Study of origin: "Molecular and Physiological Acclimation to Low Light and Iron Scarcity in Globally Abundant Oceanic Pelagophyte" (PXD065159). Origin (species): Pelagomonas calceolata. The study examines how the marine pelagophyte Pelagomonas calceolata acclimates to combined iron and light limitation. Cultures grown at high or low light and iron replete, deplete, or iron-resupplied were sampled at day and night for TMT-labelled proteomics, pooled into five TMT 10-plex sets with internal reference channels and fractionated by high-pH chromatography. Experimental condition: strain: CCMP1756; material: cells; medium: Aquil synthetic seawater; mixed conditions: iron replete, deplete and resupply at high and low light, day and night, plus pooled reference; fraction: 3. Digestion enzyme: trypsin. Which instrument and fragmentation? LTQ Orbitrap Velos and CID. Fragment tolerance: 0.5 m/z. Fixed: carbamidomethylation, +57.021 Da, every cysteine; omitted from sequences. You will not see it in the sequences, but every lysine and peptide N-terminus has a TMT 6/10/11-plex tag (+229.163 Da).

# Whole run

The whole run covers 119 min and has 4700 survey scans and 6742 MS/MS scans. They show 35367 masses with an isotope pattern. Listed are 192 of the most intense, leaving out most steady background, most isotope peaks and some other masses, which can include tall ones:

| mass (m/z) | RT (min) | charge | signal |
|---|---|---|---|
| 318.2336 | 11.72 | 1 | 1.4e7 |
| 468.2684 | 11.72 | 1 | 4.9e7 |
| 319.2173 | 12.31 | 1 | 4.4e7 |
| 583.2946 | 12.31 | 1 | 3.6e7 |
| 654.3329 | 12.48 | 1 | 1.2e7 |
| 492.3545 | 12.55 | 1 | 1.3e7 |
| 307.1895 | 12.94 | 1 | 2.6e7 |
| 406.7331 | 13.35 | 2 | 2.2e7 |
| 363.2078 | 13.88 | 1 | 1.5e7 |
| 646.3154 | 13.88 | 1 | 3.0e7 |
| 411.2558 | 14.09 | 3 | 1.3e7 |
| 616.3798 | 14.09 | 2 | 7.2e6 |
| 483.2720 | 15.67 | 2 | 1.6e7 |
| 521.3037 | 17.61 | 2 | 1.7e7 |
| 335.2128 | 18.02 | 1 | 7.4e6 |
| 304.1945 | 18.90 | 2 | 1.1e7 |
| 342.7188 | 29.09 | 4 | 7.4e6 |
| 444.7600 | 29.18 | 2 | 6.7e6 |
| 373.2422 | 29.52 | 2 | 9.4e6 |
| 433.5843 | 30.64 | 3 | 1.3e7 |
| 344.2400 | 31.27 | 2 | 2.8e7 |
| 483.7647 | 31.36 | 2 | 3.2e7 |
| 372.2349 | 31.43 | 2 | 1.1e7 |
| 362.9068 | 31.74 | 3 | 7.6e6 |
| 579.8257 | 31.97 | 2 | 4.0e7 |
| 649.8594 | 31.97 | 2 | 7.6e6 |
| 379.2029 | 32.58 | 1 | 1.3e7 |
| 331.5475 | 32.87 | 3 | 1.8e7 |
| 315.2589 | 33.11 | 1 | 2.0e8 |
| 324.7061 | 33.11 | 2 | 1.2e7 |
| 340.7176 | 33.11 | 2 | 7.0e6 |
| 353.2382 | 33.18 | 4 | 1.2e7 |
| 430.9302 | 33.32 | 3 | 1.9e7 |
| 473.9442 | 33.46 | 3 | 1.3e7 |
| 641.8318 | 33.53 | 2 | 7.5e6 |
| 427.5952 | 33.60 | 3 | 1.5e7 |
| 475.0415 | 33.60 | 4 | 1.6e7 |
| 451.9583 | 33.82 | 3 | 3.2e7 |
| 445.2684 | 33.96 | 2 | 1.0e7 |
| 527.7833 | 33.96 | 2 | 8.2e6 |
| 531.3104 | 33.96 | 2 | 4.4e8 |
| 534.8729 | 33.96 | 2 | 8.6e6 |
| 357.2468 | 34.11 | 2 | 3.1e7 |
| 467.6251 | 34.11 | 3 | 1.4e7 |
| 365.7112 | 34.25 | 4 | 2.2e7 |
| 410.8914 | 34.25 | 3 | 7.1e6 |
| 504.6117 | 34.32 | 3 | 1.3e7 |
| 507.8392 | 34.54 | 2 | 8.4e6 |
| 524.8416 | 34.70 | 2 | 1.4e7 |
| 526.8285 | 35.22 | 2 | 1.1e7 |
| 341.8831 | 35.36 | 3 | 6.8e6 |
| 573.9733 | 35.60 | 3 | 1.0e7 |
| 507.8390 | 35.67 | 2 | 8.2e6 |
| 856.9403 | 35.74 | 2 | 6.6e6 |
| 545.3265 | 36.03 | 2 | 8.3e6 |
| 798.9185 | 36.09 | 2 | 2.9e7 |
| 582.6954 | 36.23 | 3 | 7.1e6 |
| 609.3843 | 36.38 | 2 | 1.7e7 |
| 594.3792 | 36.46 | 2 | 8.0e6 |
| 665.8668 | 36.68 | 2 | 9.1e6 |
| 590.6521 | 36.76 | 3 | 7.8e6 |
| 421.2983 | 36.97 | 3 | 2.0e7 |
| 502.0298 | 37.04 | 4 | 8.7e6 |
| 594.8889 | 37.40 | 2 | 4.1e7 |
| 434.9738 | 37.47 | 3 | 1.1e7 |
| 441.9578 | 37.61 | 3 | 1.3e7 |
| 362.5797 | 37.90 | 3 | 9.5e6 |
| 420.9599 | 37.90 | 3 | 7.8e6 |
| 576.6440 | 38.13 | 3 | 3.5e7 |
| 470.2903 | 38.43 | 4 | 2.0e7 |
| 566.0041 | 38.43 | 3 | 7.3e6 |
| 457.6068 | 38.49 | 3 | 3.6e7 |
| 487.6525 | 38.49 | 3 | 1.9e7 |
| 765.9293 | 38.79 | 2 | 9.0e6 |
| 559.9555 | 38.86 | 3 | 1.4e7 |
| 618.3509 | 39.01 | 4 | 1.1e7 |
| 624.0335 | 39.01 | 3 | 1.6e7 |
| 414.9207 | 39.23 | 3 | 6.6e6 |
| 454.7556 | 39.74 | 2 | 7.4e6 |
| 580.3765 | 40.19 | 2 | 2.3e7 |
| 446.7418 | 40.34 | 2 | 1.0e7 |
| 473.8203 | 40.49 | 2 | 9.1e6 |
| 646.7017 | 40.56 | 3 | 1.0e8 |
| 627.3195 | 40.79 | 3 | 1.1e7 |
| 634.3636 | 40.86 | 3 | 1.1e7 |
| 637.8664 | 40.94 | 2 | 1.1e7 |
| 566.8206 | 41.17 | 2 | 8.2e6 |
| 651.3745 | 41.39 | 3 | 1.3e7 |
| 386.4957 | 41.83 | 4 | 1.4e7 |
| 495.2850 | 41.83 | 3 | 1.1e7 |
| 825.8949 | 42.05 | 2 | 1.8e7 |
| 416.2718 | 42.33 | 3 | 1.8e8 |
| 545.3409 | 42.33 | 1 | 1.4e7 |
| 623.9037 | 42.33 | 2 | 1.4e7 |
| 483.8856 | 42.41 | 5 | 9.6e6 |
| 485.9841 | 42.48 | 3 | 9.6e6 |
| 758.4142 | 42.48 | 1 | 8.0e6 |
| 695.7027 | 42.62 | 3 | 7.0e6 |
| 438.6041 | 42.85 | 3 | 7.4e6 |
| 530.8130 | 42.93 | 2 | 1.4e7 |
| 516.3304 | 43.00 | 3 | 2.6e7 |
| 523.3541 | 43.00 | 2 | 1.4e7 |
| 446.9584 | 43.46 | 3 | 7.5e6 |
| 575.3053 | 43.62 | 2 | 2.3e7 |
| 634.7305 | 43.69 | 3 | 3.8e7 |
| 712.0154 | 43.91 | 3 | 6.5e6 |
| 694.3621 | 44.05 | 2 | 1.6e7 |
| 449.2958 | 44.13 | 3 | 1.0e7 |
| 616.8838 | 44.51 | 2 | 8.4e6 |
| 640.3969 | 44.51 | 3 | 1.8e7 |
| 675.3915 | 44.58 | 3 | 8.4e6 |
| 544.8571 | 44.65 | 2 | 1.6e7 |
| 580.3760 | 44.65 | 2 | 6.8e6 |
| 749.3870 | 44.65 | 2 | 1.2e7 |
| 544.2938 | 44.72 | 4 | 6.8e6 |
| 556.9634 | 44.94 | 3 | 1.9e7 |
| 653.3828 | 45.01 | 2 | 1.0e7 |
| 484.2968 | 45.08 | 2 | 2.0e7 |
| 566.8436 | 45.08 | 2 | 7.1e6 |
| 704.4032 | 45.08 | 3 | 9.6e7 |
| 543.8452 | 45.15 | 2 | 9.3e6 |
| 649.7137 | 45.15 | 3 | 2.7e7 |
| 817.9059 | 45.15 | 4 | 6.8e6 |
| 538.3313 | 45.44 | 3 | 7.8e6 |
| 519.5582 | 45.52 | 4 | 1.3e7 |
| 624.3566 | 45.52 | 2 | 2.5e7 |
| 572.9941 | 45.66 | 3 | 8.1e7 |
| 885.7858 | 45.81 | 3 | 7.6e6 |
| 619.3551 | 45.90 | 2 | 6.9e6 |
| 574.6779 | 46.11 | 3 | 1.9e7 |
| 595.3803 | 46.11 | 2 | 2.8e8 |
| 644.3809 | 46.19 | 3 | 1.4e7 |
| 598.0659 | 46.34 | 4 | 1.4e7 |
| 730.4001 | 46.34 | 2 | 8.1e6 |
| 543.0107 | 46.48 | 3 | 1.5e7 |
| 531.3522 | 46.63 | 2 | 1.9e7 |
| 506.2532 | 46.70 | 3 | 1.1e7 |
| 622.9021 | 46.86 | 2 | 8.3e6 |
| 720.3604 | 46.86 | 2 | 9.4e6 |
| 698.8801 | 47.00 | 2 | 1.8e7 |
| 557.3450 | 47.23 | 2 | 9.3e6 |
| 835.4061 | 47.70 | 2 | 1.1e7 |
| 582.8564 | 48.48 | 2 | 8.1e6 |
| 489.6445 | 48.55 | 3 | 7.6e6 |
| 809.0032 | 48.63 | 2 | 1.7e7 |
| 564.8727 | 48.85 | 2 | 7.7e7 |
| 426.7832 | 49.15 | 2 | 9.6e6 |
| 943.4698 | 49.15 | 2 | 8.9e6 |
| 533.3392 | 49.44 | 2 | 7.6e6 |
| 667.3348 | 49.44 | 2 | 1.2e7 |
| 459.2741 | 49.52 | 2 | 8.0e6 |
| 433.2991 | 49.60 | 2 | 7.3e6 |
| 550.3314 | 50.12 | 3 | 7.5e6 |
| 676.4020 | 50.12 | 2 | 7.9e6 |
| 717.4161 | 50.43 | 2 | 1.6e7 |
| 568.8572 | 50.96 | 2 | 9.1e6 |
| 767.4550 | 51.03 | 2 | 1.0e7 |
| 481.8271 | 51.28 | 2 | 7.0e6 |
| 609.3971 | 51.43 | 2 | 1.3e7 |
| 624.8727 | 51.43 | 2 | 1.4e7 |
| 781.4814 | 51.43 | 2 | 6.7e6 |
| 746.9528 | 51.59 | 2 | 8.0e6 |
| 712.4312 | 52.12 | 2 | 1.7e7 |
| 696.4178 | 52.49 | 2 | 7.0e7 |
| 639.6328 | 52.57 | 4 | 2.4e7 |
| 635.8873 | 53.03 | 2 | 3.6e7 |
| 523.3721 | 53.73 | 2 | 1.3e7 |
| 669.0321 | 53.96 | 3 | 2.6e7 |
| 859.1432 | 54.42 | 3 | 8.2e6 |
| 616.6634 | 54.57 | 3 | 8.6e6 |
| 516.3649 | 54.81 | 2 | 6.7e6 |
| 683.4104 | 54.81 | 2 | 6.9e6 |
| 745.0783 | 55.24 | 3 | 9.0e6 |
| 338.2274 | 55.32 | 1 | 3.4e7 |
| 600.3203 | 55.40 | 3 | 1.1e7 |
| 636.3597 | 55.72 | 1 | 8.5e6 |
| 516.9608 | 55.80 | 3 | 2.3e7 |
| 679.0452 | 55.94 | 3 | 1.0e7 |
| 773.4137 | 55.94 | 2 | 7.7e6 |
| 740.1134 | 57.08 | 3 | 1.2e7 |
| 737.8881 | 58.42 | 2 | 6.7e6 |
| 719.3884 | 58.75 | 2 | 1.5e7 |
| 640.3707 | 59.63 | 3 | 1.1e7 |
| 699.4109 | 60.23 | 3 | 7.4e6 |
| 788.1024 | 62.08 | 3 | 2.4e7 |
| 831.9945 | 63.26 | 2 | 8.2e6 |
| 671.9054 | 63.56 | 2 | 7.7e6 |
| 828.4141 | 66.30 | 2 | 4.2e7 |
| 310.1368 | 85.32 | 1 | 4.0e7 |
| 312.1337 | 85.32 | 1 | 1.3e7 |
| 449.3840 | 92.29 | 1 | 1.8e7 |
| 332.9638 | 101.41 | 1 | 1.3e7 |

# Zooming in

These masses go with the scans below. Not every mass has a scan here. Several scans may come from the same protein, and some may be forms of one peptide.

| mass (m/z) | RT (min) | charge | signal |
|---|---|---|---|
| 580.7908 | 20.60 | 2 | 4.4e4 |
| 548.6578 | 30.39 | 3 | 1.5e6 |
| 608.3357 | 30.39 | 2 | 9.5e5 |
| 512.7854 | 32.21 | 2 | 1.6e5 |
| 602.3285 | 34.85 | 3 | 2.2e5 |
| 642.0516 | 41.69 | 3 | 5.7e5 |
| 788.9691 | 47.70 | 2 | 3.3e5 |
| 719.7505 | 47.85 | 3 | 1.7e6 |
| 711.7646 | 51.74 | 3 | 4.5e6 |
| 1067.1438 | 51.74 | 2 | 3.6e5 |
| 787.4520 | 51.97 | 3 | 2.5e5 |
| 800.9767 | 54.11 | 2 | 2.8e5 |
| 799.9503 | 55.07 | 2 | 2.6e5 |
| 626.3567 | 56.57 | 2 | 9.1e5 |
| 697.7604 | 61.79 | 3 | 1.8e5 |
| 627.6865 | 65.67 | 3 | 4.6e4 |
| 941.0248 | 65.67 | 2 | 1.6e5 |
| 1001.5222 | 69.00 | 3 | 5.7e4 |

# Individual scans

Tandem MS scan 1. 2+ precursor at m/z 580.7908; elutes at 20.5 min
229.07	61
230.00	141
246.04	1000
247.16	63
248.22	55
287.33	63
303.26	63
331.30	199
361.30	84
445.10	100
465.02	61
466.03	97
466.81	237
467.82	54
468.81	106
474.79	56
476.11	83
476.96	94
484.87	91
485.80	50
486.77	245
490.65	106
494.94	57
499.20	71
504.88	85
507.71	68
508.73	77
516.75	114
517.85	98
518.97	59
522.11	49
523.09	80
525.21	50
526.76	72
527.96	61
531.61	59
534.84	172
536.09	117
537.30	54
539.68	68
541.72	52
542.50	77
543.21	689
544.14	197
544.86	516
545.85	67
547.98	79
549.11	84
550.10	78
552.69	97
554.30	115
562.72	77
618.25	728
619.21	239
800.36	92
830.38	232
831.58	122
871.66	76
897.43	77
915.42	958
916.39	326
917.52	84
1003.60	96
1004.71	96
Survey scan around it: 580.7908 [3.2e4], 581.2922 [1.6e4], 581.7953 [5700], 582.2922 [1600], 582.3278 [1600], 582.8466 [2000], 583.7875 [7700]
Proposed sequence: TPDAGEDAR
Confidence: 0.98
Ion assignments: y2 246.04; b7 915.42; y6 618.25; b3 543.21; b7 M+1 916.39; y6 M+1 619.21; y8 830.38; b1 331.30; b3 M+1 544.14; y8 M+1 831.58; b6 800.36; y3 361.30; b7-H2O 897.43; a1 303.26; y2-NH3 229.07; b3-H2O 525.21

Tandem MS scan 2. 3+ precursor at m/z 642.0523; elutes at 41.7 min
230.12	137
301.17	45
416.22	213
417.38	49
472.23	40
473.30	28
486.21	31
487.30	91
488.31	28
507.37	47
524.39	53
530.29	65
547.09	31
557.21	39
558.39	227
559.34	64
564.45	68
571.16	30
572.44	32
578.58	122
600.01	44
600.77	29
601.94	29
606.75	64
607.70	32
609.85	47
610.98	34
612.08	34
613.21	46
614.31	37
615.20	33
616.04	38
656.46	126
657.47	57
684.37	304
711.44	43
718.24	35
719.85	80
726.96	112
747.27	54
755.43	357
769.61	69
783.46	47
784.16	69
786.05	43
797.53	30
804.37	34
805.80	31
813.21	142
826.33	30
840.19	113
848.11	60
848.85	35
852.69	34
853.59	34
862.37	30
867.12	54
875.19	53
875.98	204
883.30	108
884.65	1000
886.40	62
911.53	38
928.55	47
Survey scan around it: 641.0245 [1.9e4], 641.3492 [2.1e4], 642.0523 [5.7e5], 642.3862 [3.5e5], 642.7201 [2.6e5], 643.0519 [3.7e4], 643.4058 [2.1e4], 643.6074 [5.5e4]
Proposed sequence: ADAAPAANKPSLIAR
Confidence: 0.99
Ion assignments: y13++ 755.43; y11++ 684.37; b4 558.39; b2 416.22; b14++ 875.98; y6 656.46; b13++ 840.19; b11++ 726.96; b3 487.30; y12++ 719.85; y8++ 564.45; y6 M+1 657.47; b2 M+1 417.38; y7++ 507.37; b12++ 783.46; b1 301.17; y9++ 600.01; b8 911.53; b7 797.53; b3 M+1 488.31

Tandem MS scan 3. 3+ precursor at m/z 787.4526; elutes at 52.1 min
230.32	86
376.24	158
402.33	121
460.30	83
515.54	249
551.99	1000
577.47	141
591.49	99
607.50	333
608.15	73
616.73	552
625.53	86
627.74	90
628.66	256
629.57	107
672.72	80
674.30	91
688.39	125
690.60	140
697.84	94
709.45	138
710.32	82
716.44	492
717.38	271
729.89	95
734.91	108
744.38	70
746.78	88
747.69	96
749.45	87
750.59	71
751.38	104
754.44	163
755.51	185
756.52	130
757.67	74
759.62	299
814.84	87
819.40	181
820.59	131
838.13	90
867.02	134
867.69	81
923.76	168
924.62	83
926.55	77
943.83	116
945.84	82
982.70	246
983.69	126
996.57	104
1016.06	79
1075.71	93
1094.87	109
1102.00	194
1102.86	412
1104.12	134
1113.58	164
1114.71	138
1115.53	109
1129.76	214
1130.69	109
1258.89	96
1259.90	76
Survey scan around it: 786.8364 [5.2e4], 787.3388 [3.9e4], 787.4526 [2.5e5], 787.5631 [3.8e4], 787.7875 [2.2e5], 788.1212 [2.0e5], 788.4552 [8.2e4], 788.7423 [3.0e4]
Proposed sequence: TAILWEADEPGQSKK
Confidence: 0.99
Ion assignments: y6++ 551.99; y7++ 616.73; y6 1102.86; y7-H2O++ 607.50; b4 628.66; b3 515.54; b8 1129.76; y12++ 923.76; y1 376.24; y9++ 709.45; y11++ 867.02; b2 402.33; b6 943.83; b8 M+1 1130.69; b4 M+1 629.57; b9 1258.89; y8++ 674.30; b13++ or b5 814.84; y14++ 1016.06; b9 M+1 1259.90

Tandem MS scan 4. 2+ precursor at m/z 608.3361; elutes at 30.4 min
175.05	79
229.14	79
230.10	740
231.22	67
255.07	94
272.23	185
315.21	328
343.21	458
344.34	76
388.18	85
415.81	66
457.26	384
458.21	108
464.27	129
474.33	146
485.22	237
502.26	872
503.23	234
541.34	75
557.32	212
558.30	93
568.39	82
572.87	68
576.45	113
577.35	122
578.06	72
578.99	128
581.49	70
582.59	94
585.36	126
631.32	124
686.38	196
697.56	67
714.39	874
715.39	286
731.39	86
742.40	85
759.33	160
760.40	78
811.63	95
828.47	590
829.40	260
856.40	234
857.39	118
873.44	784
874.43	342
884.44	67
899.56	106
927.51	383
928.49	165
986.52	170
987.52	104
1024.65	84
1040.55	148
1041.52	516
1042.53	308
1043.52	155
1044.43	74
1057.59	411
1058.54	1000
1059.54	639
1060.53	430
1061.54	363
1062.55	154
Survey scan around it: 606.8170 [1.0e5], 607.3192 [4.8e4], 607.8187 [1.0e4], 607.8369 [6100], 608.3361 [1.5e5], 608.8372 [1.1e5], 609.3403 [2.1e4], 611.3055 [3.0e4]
Proposed sequence: INQENVNR
Confidence: 0.99
Ion assignments: b4 714.39; y4 502.26; y7 873.44; b5 828.47; b7 1041.52; b1 343.21; b2 457.26; b6 927.51; y7 M+1 874.43; a1 315.21; b7 M+1 1042.53; b4 M+1 715.39; b5 M+1 829.40; y4-NH3 485.22; y7-NH3 856.40; y4 M+1 503.23; a3 557.32; a4 686.38; b6 M+1 928.49; y6 759.33; b3 585.36; y5 631.32; y7-NH3 M+1 857.39; b2 M+1 458.21; y3 388.18; b3-NH3 568.39; y1 175.05; y6 M+1 760.40

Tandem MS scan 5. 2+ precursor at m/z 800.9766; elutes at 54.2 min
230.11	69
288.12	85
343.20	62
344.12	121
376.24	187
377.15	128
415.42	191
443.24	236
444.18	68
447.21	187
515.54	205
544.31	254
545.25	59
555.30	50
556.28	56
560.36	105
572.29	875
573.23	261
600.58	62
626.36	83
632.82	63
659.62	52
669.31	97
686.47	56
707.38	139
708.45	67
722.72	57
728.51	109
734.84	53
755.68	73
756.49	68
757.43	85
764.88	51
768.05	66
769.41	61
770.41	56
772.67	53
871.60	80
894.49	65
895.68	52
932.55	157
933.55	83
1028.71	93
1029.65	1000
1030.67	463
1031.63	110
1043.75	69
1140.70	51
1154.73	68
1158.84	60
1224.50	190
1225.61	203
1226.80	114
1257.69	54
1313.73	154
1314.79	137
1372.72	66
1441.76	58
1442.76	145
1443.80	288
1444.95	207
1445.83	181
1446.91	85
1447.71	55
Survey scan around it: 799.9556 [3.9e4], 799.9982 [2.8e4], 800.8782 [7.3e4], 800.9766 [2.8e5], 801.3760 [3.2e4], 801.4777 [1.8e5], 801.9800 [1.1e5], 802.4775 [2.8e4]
Proposed sequence: GGVEPPQFLAK
Confidence: 0.99
Ion assignments: y7 1029.65; b4 572.29; y7 M+1 1030.67; b4 M+1 573.23; a4 544.31; b3 443.24; y7++ 515.54; b10 1225.61; y1 376.24; y2 447.21; y6 932.55; y4 707.38; b2 344.12; b10 M+1 1226.80; y3 560.36; b5 669.31; y6 M+1 933.55; b9 1154.73; b3 M+1 444.18; y4 M+1 708.45; b7 894.49; y9 1257.69; y8-H2O 1140.70; b4-NH3 555.30

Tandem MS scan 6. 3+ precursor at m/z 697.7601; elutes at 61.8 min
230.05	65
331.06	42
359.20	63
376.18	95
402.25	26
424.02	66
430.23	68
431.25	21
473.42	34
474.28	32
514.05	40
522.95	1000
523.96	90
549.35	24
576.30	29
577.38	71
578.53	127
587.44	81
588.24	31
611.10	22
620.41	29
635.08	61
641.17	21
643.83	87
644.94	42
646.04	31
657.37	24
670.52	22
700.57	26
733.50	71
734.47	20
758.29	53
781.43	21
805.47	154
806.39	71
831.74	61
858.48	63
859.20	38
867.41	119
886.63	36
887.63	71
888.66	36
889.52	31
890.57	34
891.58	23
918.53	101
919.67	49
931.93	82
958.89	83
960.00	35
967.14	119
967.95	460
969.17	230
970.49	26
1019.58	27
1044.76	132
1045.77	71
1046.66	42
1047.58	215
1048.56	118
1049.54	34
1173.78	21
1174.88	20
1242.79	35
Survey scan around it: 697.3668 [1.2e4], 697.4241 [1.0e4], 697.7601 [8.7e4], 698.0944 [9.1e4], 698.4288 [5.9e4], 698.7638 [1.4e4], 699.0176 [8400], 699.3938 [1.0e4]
Proposed sequence: EAFDLLEPTLKK
Confidence: 0.99
Ion assignments: y5++ 522.95; b7 1047.58; b5 805.47; y5 1044.76; y6-H2O++ or y11+++ 578.53; y11++ 867.41; b7 M+1 1048.56; b6 918.53; y1 376.18; y7++ 643.83; y6++ 587.44; b3 577.38; b5 M+1 806.39; y5 M+1 1045.77; y2 733.50; b2 430.23; b1 359.20; y10++ 831.74; b6 M+1 919.67; y8++ 700.57; a2 402.25; a3 549.35; y6 1173.78; b2 M+1 431.25; y2 M+1 734.47; y6 M+1 1174.88

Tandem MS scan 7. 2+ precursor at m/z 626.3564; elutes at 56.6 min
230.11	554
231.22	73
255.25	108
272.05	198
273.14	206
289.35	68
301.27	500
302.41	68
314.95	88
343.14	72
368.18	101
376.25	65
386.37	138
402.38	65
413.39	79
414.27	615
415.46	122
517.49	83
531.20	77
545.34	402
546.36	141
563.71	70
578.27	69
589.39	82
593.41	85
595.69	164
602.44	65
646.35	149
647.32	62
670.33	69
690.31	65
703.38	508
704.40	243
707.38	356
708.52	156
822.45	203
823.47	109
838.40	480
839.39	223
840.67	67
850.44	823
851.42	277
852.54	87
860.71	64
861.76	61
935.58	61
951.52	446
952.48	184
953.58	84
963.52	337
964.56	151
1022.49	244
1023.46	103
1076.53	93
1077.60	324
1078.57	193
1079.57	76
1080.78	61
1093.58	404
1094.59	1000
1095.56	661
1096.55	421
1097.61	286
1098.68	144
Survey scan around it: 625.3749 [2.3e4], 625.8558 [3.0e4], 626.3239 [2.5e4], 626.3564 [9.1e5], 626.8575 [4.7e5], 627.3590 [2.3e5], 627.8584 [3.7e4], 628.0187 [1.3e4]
Proposed sequence: ALMTGFINR
Confidence: 0.99
Ion assignments: b6 850.44; b2 414.27; b5 703.38; b1 301.27; y7 838.40; y8 951.52; b3 545.34; y6 707.38; b7 963.52; b8 1077.60; b6 M+1 851.42; b5 M+1 704.40; y7 M+1 839.39; a1 273.14; a6 822.45; y2-NH3 272.05; b8 M+1 1078.57; y8 M+1 952.48; y6 M+1 708.52; b7 M+1 964.56; b4 646.35; b3 M+1 546.36; a2 386.37; b2 M+1 415.46; y5-NH3 589.39; y4-H2O 531.20; y6-NH3 690.31; y3 402.38; b4 M+1 647.32; a7 935.58

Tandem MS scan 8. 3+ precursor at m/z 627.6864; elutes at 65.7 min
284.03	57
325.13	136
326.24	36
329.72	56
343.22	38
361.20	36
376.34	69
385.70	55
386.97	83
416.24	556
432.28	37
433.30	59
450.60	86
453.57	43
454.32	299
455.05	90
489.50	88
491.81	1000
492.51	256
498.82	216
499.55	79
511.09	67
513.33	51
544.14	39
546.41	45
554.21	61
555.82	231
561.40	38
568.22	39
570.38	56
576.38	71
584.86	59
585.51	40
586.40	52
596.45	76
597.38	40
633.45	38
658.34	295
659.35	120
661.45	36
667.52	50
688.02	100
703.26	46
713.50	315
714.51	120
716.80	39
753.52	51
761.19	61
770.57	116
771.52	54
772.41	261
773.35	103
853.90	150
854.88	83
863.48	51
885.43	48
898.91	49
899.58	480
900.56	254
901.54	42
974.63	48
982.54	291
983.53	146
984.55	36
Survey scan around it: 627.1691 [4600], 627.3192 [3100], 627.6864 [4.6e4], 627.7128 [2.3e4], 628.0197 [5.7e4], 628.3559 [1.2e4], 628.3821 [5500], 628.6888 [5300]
Proposed sequence: ILGTVGEPINPEAWR
Confidence: 0.99
Ion assignments: y8++ 491.81; b7 899.58; b5 or y13++ 713.50; y5 658.34; y8 982.54; y6 772.41; b7 M+1 900.56; b8++ 498.82; b14++ 853.90; y8 M+1 983.53; y5 M+1 659.35; b6 770.57; y6 M+1 773.35; b7++ 450.60; y6++ 386.97; b4-H2O 596.45; y10++ 584.86; y5++ 329.72; b6 M+1 771.52; b3 513.33; y7 885.43; b4-H2O M+1 597.38; y4 561.40; y3 432.28; y2 361.20

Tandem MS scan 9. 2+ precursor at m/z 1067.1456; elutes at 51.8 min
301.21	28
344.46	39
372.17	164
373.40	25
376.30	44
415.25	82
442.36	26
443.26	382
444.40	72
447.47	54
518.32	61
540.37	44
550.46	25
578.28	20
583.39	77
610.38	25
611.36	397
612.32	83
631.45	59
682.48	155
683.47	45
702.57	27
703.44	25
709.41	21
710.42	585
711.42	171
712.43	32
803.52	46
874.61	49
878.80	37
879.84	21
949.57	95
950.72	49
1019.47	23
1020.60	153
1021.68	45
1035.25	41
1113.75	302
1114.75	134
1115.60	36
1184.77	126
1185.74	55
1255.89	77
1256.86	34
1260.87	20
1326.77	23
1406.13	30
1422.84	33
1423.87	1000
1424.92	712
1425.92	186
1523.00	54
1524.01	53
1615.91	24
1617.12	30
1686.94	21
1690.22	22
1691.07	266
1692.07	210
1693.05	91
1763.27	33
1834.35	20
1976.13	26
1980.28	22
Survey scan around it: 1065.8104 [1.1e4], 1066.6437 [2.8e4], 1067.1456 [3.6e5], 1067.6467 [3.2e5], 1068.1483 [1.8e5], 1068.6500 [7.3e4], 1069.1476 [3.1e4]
Proposed sequence: AAAPAVPAAAPAAATAIAAK
Confidence: 0.99
Ion assignments: y14 1423.87; y14 M+1 1424.92; b6 710.42; b5 611.36; b3 443.26; y10 1113.75; y17 1691.07; y17 M+1 1692.07; b6 M+1 711.42; b2 372.17; a6 682.48; b10 1020.60; y10 M+1 1114.75; y11 1184.77; b9 949.57; b5 M+1 612.32; a3 415.25; y12 1255.89; a5 583.39; b3 M+1 444.40; y3 518.32; y4 631.45; y11 M+1 1185.74; y2 447.47; y15 1523.00; y15 M+1 1524.01; b9 M+1 950.72; y7 874.61; y6 803.52; b10 M+1 1021.68; b4 540.37; y1 376.30; y12 M+1 1256.86; b1 301.21; y5 702.57; b17 1615.91; y13 1326.77; b18 1686.94

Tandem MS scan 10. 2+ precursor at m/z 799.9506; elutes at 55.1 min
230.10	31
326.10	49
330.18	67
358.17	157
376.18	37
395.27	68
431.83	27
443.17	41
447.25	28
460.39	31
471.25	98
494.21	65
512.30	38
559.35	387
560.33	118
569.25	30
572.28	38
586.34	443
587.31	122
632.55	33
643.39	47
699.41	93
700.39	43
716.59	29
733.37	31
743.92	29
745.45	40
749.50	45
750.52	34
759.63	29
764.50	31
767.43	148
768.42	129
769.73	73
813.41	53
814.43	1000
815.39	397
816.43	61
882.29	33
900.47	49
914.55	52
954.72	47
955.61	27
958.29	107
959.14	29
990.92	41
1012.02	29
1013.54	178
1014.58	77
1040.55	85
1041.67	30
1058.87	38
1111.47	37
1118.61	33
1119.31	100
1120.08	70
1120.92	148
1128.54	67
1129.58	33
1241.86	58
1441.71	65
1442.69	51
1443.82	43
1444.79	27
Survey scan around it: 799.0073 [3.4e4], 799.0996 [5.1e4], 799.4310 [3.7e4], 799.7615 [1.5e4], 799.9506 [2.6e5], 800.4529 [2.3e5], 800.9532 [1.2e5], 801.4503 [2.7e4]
Proposed sequence: QIDIDPEVSVVR
Confidence: 0.99
Ion assignments: b5 814.43; b3 586.34; b5 M+1 815.39; y5 559.35; y9 1013.54; b1 358.17; y7-H2O 767.43; b3 M+1 587.31; y5 M+1 560.33; b2 471.25; b4 699.41; b7 1040.55; y9 M+1 1014.58; a1 330.18; y10 1128.54; y8 900.47; b4 M+1 700.39; y10 M+1 1129.58; y4 460.39; b3-NH3 569.25; b7 M+1 1041.67

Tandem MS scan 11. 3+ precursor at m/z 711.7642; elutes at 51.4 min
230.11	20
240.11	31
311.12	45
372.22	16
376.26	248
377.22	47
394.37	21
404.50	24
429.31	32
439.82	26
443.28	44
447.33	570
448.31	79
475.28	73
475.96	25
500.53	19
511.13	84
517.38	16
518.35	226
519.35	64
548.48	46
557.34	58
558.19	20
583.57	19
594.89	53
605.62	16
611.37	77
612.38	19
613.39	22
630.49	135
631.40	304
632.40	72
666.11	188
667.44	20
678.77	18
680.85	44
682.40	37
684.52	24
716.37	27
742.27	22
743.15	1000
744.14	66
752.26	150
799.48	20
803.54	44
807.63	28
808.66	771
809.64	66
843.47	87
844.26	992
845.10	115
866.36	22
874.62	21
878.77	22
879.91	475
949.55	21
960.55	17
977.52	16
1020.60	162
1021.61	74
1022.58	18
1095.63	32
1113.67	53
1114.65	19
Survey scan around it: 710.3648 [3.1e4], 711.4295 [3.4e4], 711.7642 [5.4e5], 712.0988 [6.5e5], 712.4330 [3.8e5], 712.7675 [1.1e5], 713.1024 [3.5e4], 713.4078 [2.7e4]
Same neutral mass as scan 9, at another charge and at about the same time. Shared peaks include that scan's b10, y1, y2, y3, y4, y6, y7 and y10.
Proposed sequence: AAAPAVPAAAPAAATAIAAK
Confidence: 0.99
Ion assignments: b16-H2O++ 743.15; b18++ 844.26; b17++ 808.66; y2 447.33; b19++ 879.91; y4 631.40; y1 376.26; y3 518.35; b14++ 666.11; b10 1020.60; b16++ 752.26; b13++ 630.49; b10++ 511.13; y2 M+1 448.31; b5 611.37; b10 M+1 1021.61; y4 M+1 632.40; y3 M+1 519.35; y10++ 557.34; y10 1113.67; b12++ 594.89; y1 M+1 377.22; y6 803.54; b3 443.28; a6 682.40; y2-H2O 429.31; y10-H2O 1095.63; b7 807.63; b15++ 716.37; y5-H2O 684.52; y4-H2O 613.39; y7 874.62; b9 949.55; b17-H2O++ 799.48; b5 M+1 612.38; y10 M+1 1114.65; b2 372.22

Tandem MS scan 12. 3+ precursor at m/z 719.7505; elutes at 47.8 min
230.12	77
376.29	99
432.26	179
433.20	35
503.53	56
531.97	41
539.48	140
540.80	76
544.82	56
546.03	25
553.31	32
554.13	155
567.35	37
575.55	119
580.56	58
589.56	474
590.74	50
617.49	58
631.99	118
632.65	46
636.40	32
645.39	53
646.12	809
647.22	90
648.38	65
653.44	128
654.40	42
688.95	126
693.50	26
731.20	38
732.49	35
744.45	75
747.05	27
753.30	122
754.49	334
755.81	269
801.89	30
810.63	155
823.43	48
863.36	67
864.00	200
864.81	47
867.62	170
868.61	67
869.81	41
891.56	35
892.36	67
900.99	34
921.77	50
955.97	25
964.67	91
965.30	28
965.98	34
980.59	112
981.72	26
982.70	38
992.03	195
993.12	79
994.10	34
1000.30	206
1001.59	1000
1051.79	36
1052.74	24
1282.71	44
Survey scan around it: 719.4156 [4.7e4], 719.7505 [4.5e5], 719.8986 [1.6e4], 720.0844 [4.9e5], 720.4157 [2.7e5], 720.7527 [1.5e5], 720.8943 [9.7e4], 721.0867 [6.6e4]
Proposed sequence: SDSEKTALITNYK
Confidence: 0.99
Ion assignments: b8++ 646.12; b7++ 589.56; y4 754.49; y9++ 755.81; y11++ 864.00; b2 432.26; y5 867.62; b6++ 554.13; y2 539.48; y3 653.44; b10++ 753.30; y6 980.59; y1 376.29; y5 M+1 868.61; b5++ 503.53; y3 M+1 654.40; y7 1051.79; b12++ 891.56; b2 M+1 433.20; y3-NH3 636.40; b9-H2O++ 693.50; y6 M+1 981.72; y7 M+1 1052.74

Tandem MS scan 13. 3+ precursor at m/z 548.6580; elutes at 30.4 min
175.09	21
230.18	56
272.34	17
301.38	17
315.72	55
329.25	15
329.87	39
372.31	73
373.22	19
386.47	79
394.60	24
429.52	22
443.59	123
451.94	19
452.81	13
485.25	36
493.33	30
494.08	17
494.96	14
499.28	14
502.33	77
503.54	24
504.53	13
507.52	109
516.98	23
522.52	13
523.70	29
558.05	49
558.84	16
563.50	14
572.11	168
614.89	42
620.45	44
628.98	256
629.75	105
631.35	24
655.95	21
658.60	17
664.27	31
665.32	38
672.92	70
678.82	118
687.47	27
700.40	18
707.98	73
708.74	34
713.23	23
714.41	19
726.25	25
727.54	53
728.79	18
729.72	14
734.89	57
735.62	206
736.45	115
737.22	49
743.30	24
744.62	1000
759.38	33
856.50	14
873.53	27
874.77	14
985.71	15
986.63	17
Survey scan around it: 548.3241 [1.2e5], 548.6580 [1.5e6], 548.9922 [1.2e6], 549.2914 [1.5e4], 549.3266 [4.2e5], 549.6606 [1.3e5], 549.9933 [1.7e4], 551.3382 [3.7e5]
Relative to scan 4, this peptide measures about 428.29 Da heavier. Shared peaks include scan 4's y1, y4, y5, y6 and y7.
Proposed sequence: AKINQENVNR
Confidence: 0.99
Ion assignments: b7++ 628.98; b9++ 735.62; b6++ 572.11; b4++ 443.59; b8++ 678.82; b5++ 507.52; b3++ 386.47; y4 502.33; b2++ 329.87; y6 759.38; y7 873.53; y5 631.35; y1 175.09

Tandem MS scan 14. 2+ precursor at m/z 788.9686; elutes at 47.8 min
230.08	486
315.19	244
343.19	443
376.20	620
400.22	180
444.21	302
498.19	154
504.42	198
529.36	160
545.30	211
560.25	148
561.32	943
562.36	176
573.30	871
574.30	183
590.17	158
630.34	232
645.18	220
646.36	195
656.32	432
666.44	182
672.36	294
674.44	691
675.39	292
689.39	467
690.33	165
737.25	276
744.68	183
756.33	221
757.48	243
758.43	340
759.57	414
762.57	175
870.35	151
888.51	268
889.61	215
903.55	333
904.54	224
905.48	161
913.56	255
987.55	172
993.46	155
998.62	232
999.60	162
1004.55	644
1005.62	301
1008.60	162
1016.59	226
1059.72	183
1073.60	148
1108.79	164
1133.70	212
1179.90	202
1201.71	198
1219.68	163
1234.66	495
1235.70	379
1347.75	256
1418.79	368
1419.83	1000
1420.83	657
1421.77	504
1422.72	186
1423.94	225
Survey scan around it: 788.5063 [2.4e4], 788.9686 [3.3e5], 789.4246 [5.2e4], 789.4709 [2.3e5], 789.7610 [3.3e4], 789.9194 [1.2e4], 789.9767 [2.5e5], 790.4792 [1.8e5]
Proposed sequence: LTETLTQGQK
Confidence: 0.99
Ion assignments: y3 561.32; b3 573.30; b4 674.44; y7 1004.55; y1 376.20; y9 1234.66; y4 689.39; b1 343.19; b4-H2O 656.32; y9 M+1 1235.70; y6 903.55; b2 444.21; y7 M+1 1005.62; y4-NH3 672.36; b4 M+1 675.39; b6 888.51; a1 315.19; b7-H2O 998.62; b7 1016.59; y6 M+1 904.54; y8 1133.70; a3 545.30; y2 504.42; b9 1201.71; b3 M+1 574.30; y3 M+1 562.36; y7-NH3 987.55; y4 M+1 690.33; b7-H2O M+1 999.60; b8 1073.60

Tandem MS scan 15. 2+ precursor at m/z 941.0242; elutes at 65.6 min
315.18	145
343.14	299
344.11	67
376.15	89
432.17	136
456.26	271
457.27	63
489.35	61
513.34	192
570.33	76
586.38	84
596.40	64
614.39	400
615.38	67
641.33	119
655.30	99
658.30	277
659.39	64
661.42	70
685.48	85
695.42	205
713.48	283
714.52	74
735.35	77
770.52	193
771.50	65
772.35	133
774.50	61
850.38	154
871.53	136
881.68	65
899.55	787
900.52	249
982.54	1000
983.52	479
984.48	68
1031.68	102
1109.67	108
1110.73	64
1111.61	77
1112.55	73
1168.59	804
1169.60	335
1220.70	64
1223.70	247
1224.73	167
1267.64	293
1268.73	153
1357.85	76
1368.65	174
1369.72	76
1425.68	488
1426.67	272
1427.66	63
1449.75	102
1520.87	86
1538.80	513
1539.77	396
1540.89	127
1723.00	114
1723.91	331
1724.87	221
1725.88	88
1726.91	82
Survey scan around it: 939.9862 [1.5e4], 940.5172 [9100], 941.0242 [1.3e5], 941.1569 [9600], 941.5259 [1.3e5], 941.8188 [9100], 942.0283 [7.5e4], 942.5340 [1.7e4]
The same neutral mass as scan 8, in a different charge state and at about the same time. The peaks in common include that scan's b3, b6, b7, y3, y5, y6 and y8.
Proposed sequence: ILGTVGEPINPEAWR
Confidence: 0.99
Ion assignments: y8 982.54; y10 1168.59; b7 899.55; y14 1538.80; y13 1425.68; y8 M+1 983.52; b4 614.39; y14 M+1 1539.77; y10 M+1 1169.60; b1 or y2-H2O 343.14; y11 1267.64; b5 713.48; y5 658.30; y13 M+1 1426.67; b2 456.26; b7 M+1 900.52; b10 1223.70; b5-H2O 695.42; b6 770.52; b3 513.34; y12 1368.65; b10 M+1 1224.73; y11 M+1 1268.73; a1 315.18; y3 432.17; a7 871.53; y6 772.35; y5-NH3 641.33; b9 1109.67; b12 1449.75; b13 1520.87; a5 685.48; a4 586.38; y9 1111.61; y12 M+1 1369.72; b5 M+1 714.52; b4 M+1 615.38; b6 M+1 771.50; b4-H2O 596.40; b9 M+1 1110.73; y5 M+1 659.39; b2 M+1 457.27

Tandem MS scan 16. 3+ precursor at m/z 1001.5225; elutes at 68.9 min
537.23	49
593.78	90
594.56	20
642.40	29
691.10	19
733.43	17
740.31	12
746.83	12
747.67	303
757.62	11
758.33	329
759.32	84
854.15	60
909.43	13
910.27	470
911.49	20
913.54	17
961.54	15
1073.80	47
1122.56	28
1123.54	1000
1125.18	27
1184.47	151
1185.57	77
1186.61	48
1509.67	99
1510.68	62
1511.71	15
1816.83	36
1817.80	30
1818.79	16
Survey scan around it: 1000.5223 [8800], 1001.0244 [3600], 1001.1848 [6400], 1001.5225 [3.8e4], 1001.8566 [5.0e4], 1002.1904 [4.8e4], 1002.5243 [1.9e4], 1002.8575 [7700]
Proposed sequence: EKELDLPPLPDIPDDVPPDTDDV
Confidence: 0.90
Ion assignments: b16++ 1123.54; b12++ 910.27; y7 758.33; b9++ 747.67; y11 1184.47; y14 1509.67; b6++ 593.78; y7 M+1 759.32; y11 M+1 1185.57; y14 M+1 1510.68; b5++ 537.23; y17 1816.83; y17 M+1 1817.80; b7++ 642.40

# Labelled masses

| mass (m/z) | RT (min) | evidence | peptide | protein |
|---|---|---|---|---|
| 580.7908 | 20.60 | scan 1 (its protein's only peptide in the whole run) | TPDAGEDAR | RecA family profile 1 domain-containing protein (A0A8J2S959) (rests on one peptide) |
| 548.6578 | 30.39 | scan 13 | AKINQENVNR | Uncharacterized protein (A0A8J2WVS5) |
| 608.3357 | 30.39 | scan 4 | INQENVNR | Uncharacterized protein (A0A8J2WVS5) |
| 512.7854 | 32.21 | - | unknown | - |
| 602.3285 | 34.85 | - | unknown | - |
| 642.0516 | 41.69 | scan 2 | ADAAPAANKPSLIAR | Uncharacterized protein (A0A8J2X2D8) |
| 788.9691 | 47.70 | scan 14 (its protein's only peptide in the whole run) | LTETLTQGQK | Dynamin-type G domain-containing protein (A0A8J2SYS0) (rests on one peptide) |
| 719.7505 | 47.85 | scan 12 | SDSEKTALITNYK | 14-3-3 domain-containing protein (A0A8J2SJV0) |
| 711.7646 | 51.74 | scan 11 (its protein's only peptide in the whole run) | AAAPAVPAAAPAAATAIAAK | WW domain-containing protein (A0A7S4E5Y6) (rests on one peptide) |
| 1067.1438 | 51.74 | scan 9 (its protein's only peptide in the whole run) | AAAPAVPAAAPAAATAIAAK | WW domain-containing protein (A0A7S4E5Y6) (rests on one peptide) |
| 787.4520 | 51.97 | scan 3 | TAILWEADEPGQSKK | Acetyl-coenzyme A synthetase (A0A7S4E786) |
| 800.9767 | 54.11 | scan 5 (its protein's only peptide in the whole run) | GGVEPPQFLAK | Uncharacterized protein (A0A8J2WVK0) (rests on one peptide) |
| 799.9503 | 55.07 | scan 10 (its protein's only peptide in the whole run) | QIDIDPEVSVVR | DNA-directed RNA polymerase subunit beta (A0A8J2SZW4) (rests on one peptide) |
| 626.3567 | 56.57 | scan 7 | ALMTGFINR | Uncharacterized protein (A0A8J2WVS5) |
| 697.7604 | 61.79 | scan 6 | EAFDLLEPTLKK | 6-phosphogluconate dehydrogenase, decarboxylating (A0A7S4A740) |
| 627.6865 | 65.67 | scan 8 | ILGTVGEPINPEAWR | Acetyl-coenzyme A synthetase (A0A7S4E786) |
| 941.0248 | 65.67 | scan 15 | ILGTVGEPINPEAWR | Acetyl-coenzyme A synthetase (A0A7S4E786) |
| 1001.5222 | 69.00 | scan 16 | EKELDLPPLPDIPDDVPPDTDDV | Uncharacterized protein (A0A8J2X2D8) |

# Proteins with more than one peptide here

- Scans 2 and 16: 2 peptides of Uncharacterized protein (PECAL_3P14800, A0A8J2X2D8). These scans cover residues 44-58 and 209-231 of its 231 residues.
- Scans 3, 8 and 15: 2 peptides of Acetyl-coenzyme A synthetase (PCAL00307_LOCUS9557, A0A7S4E786). These scans cover residues 94-108 and 381-395 of its 656 residues.
- Scans 4, 7 and 13: 3 peptides of Uncharacterized protein (PECAL_2P24290, A0A8J2WVS5). These scans cover residues 218-227 and 479-487 of its 608 residues.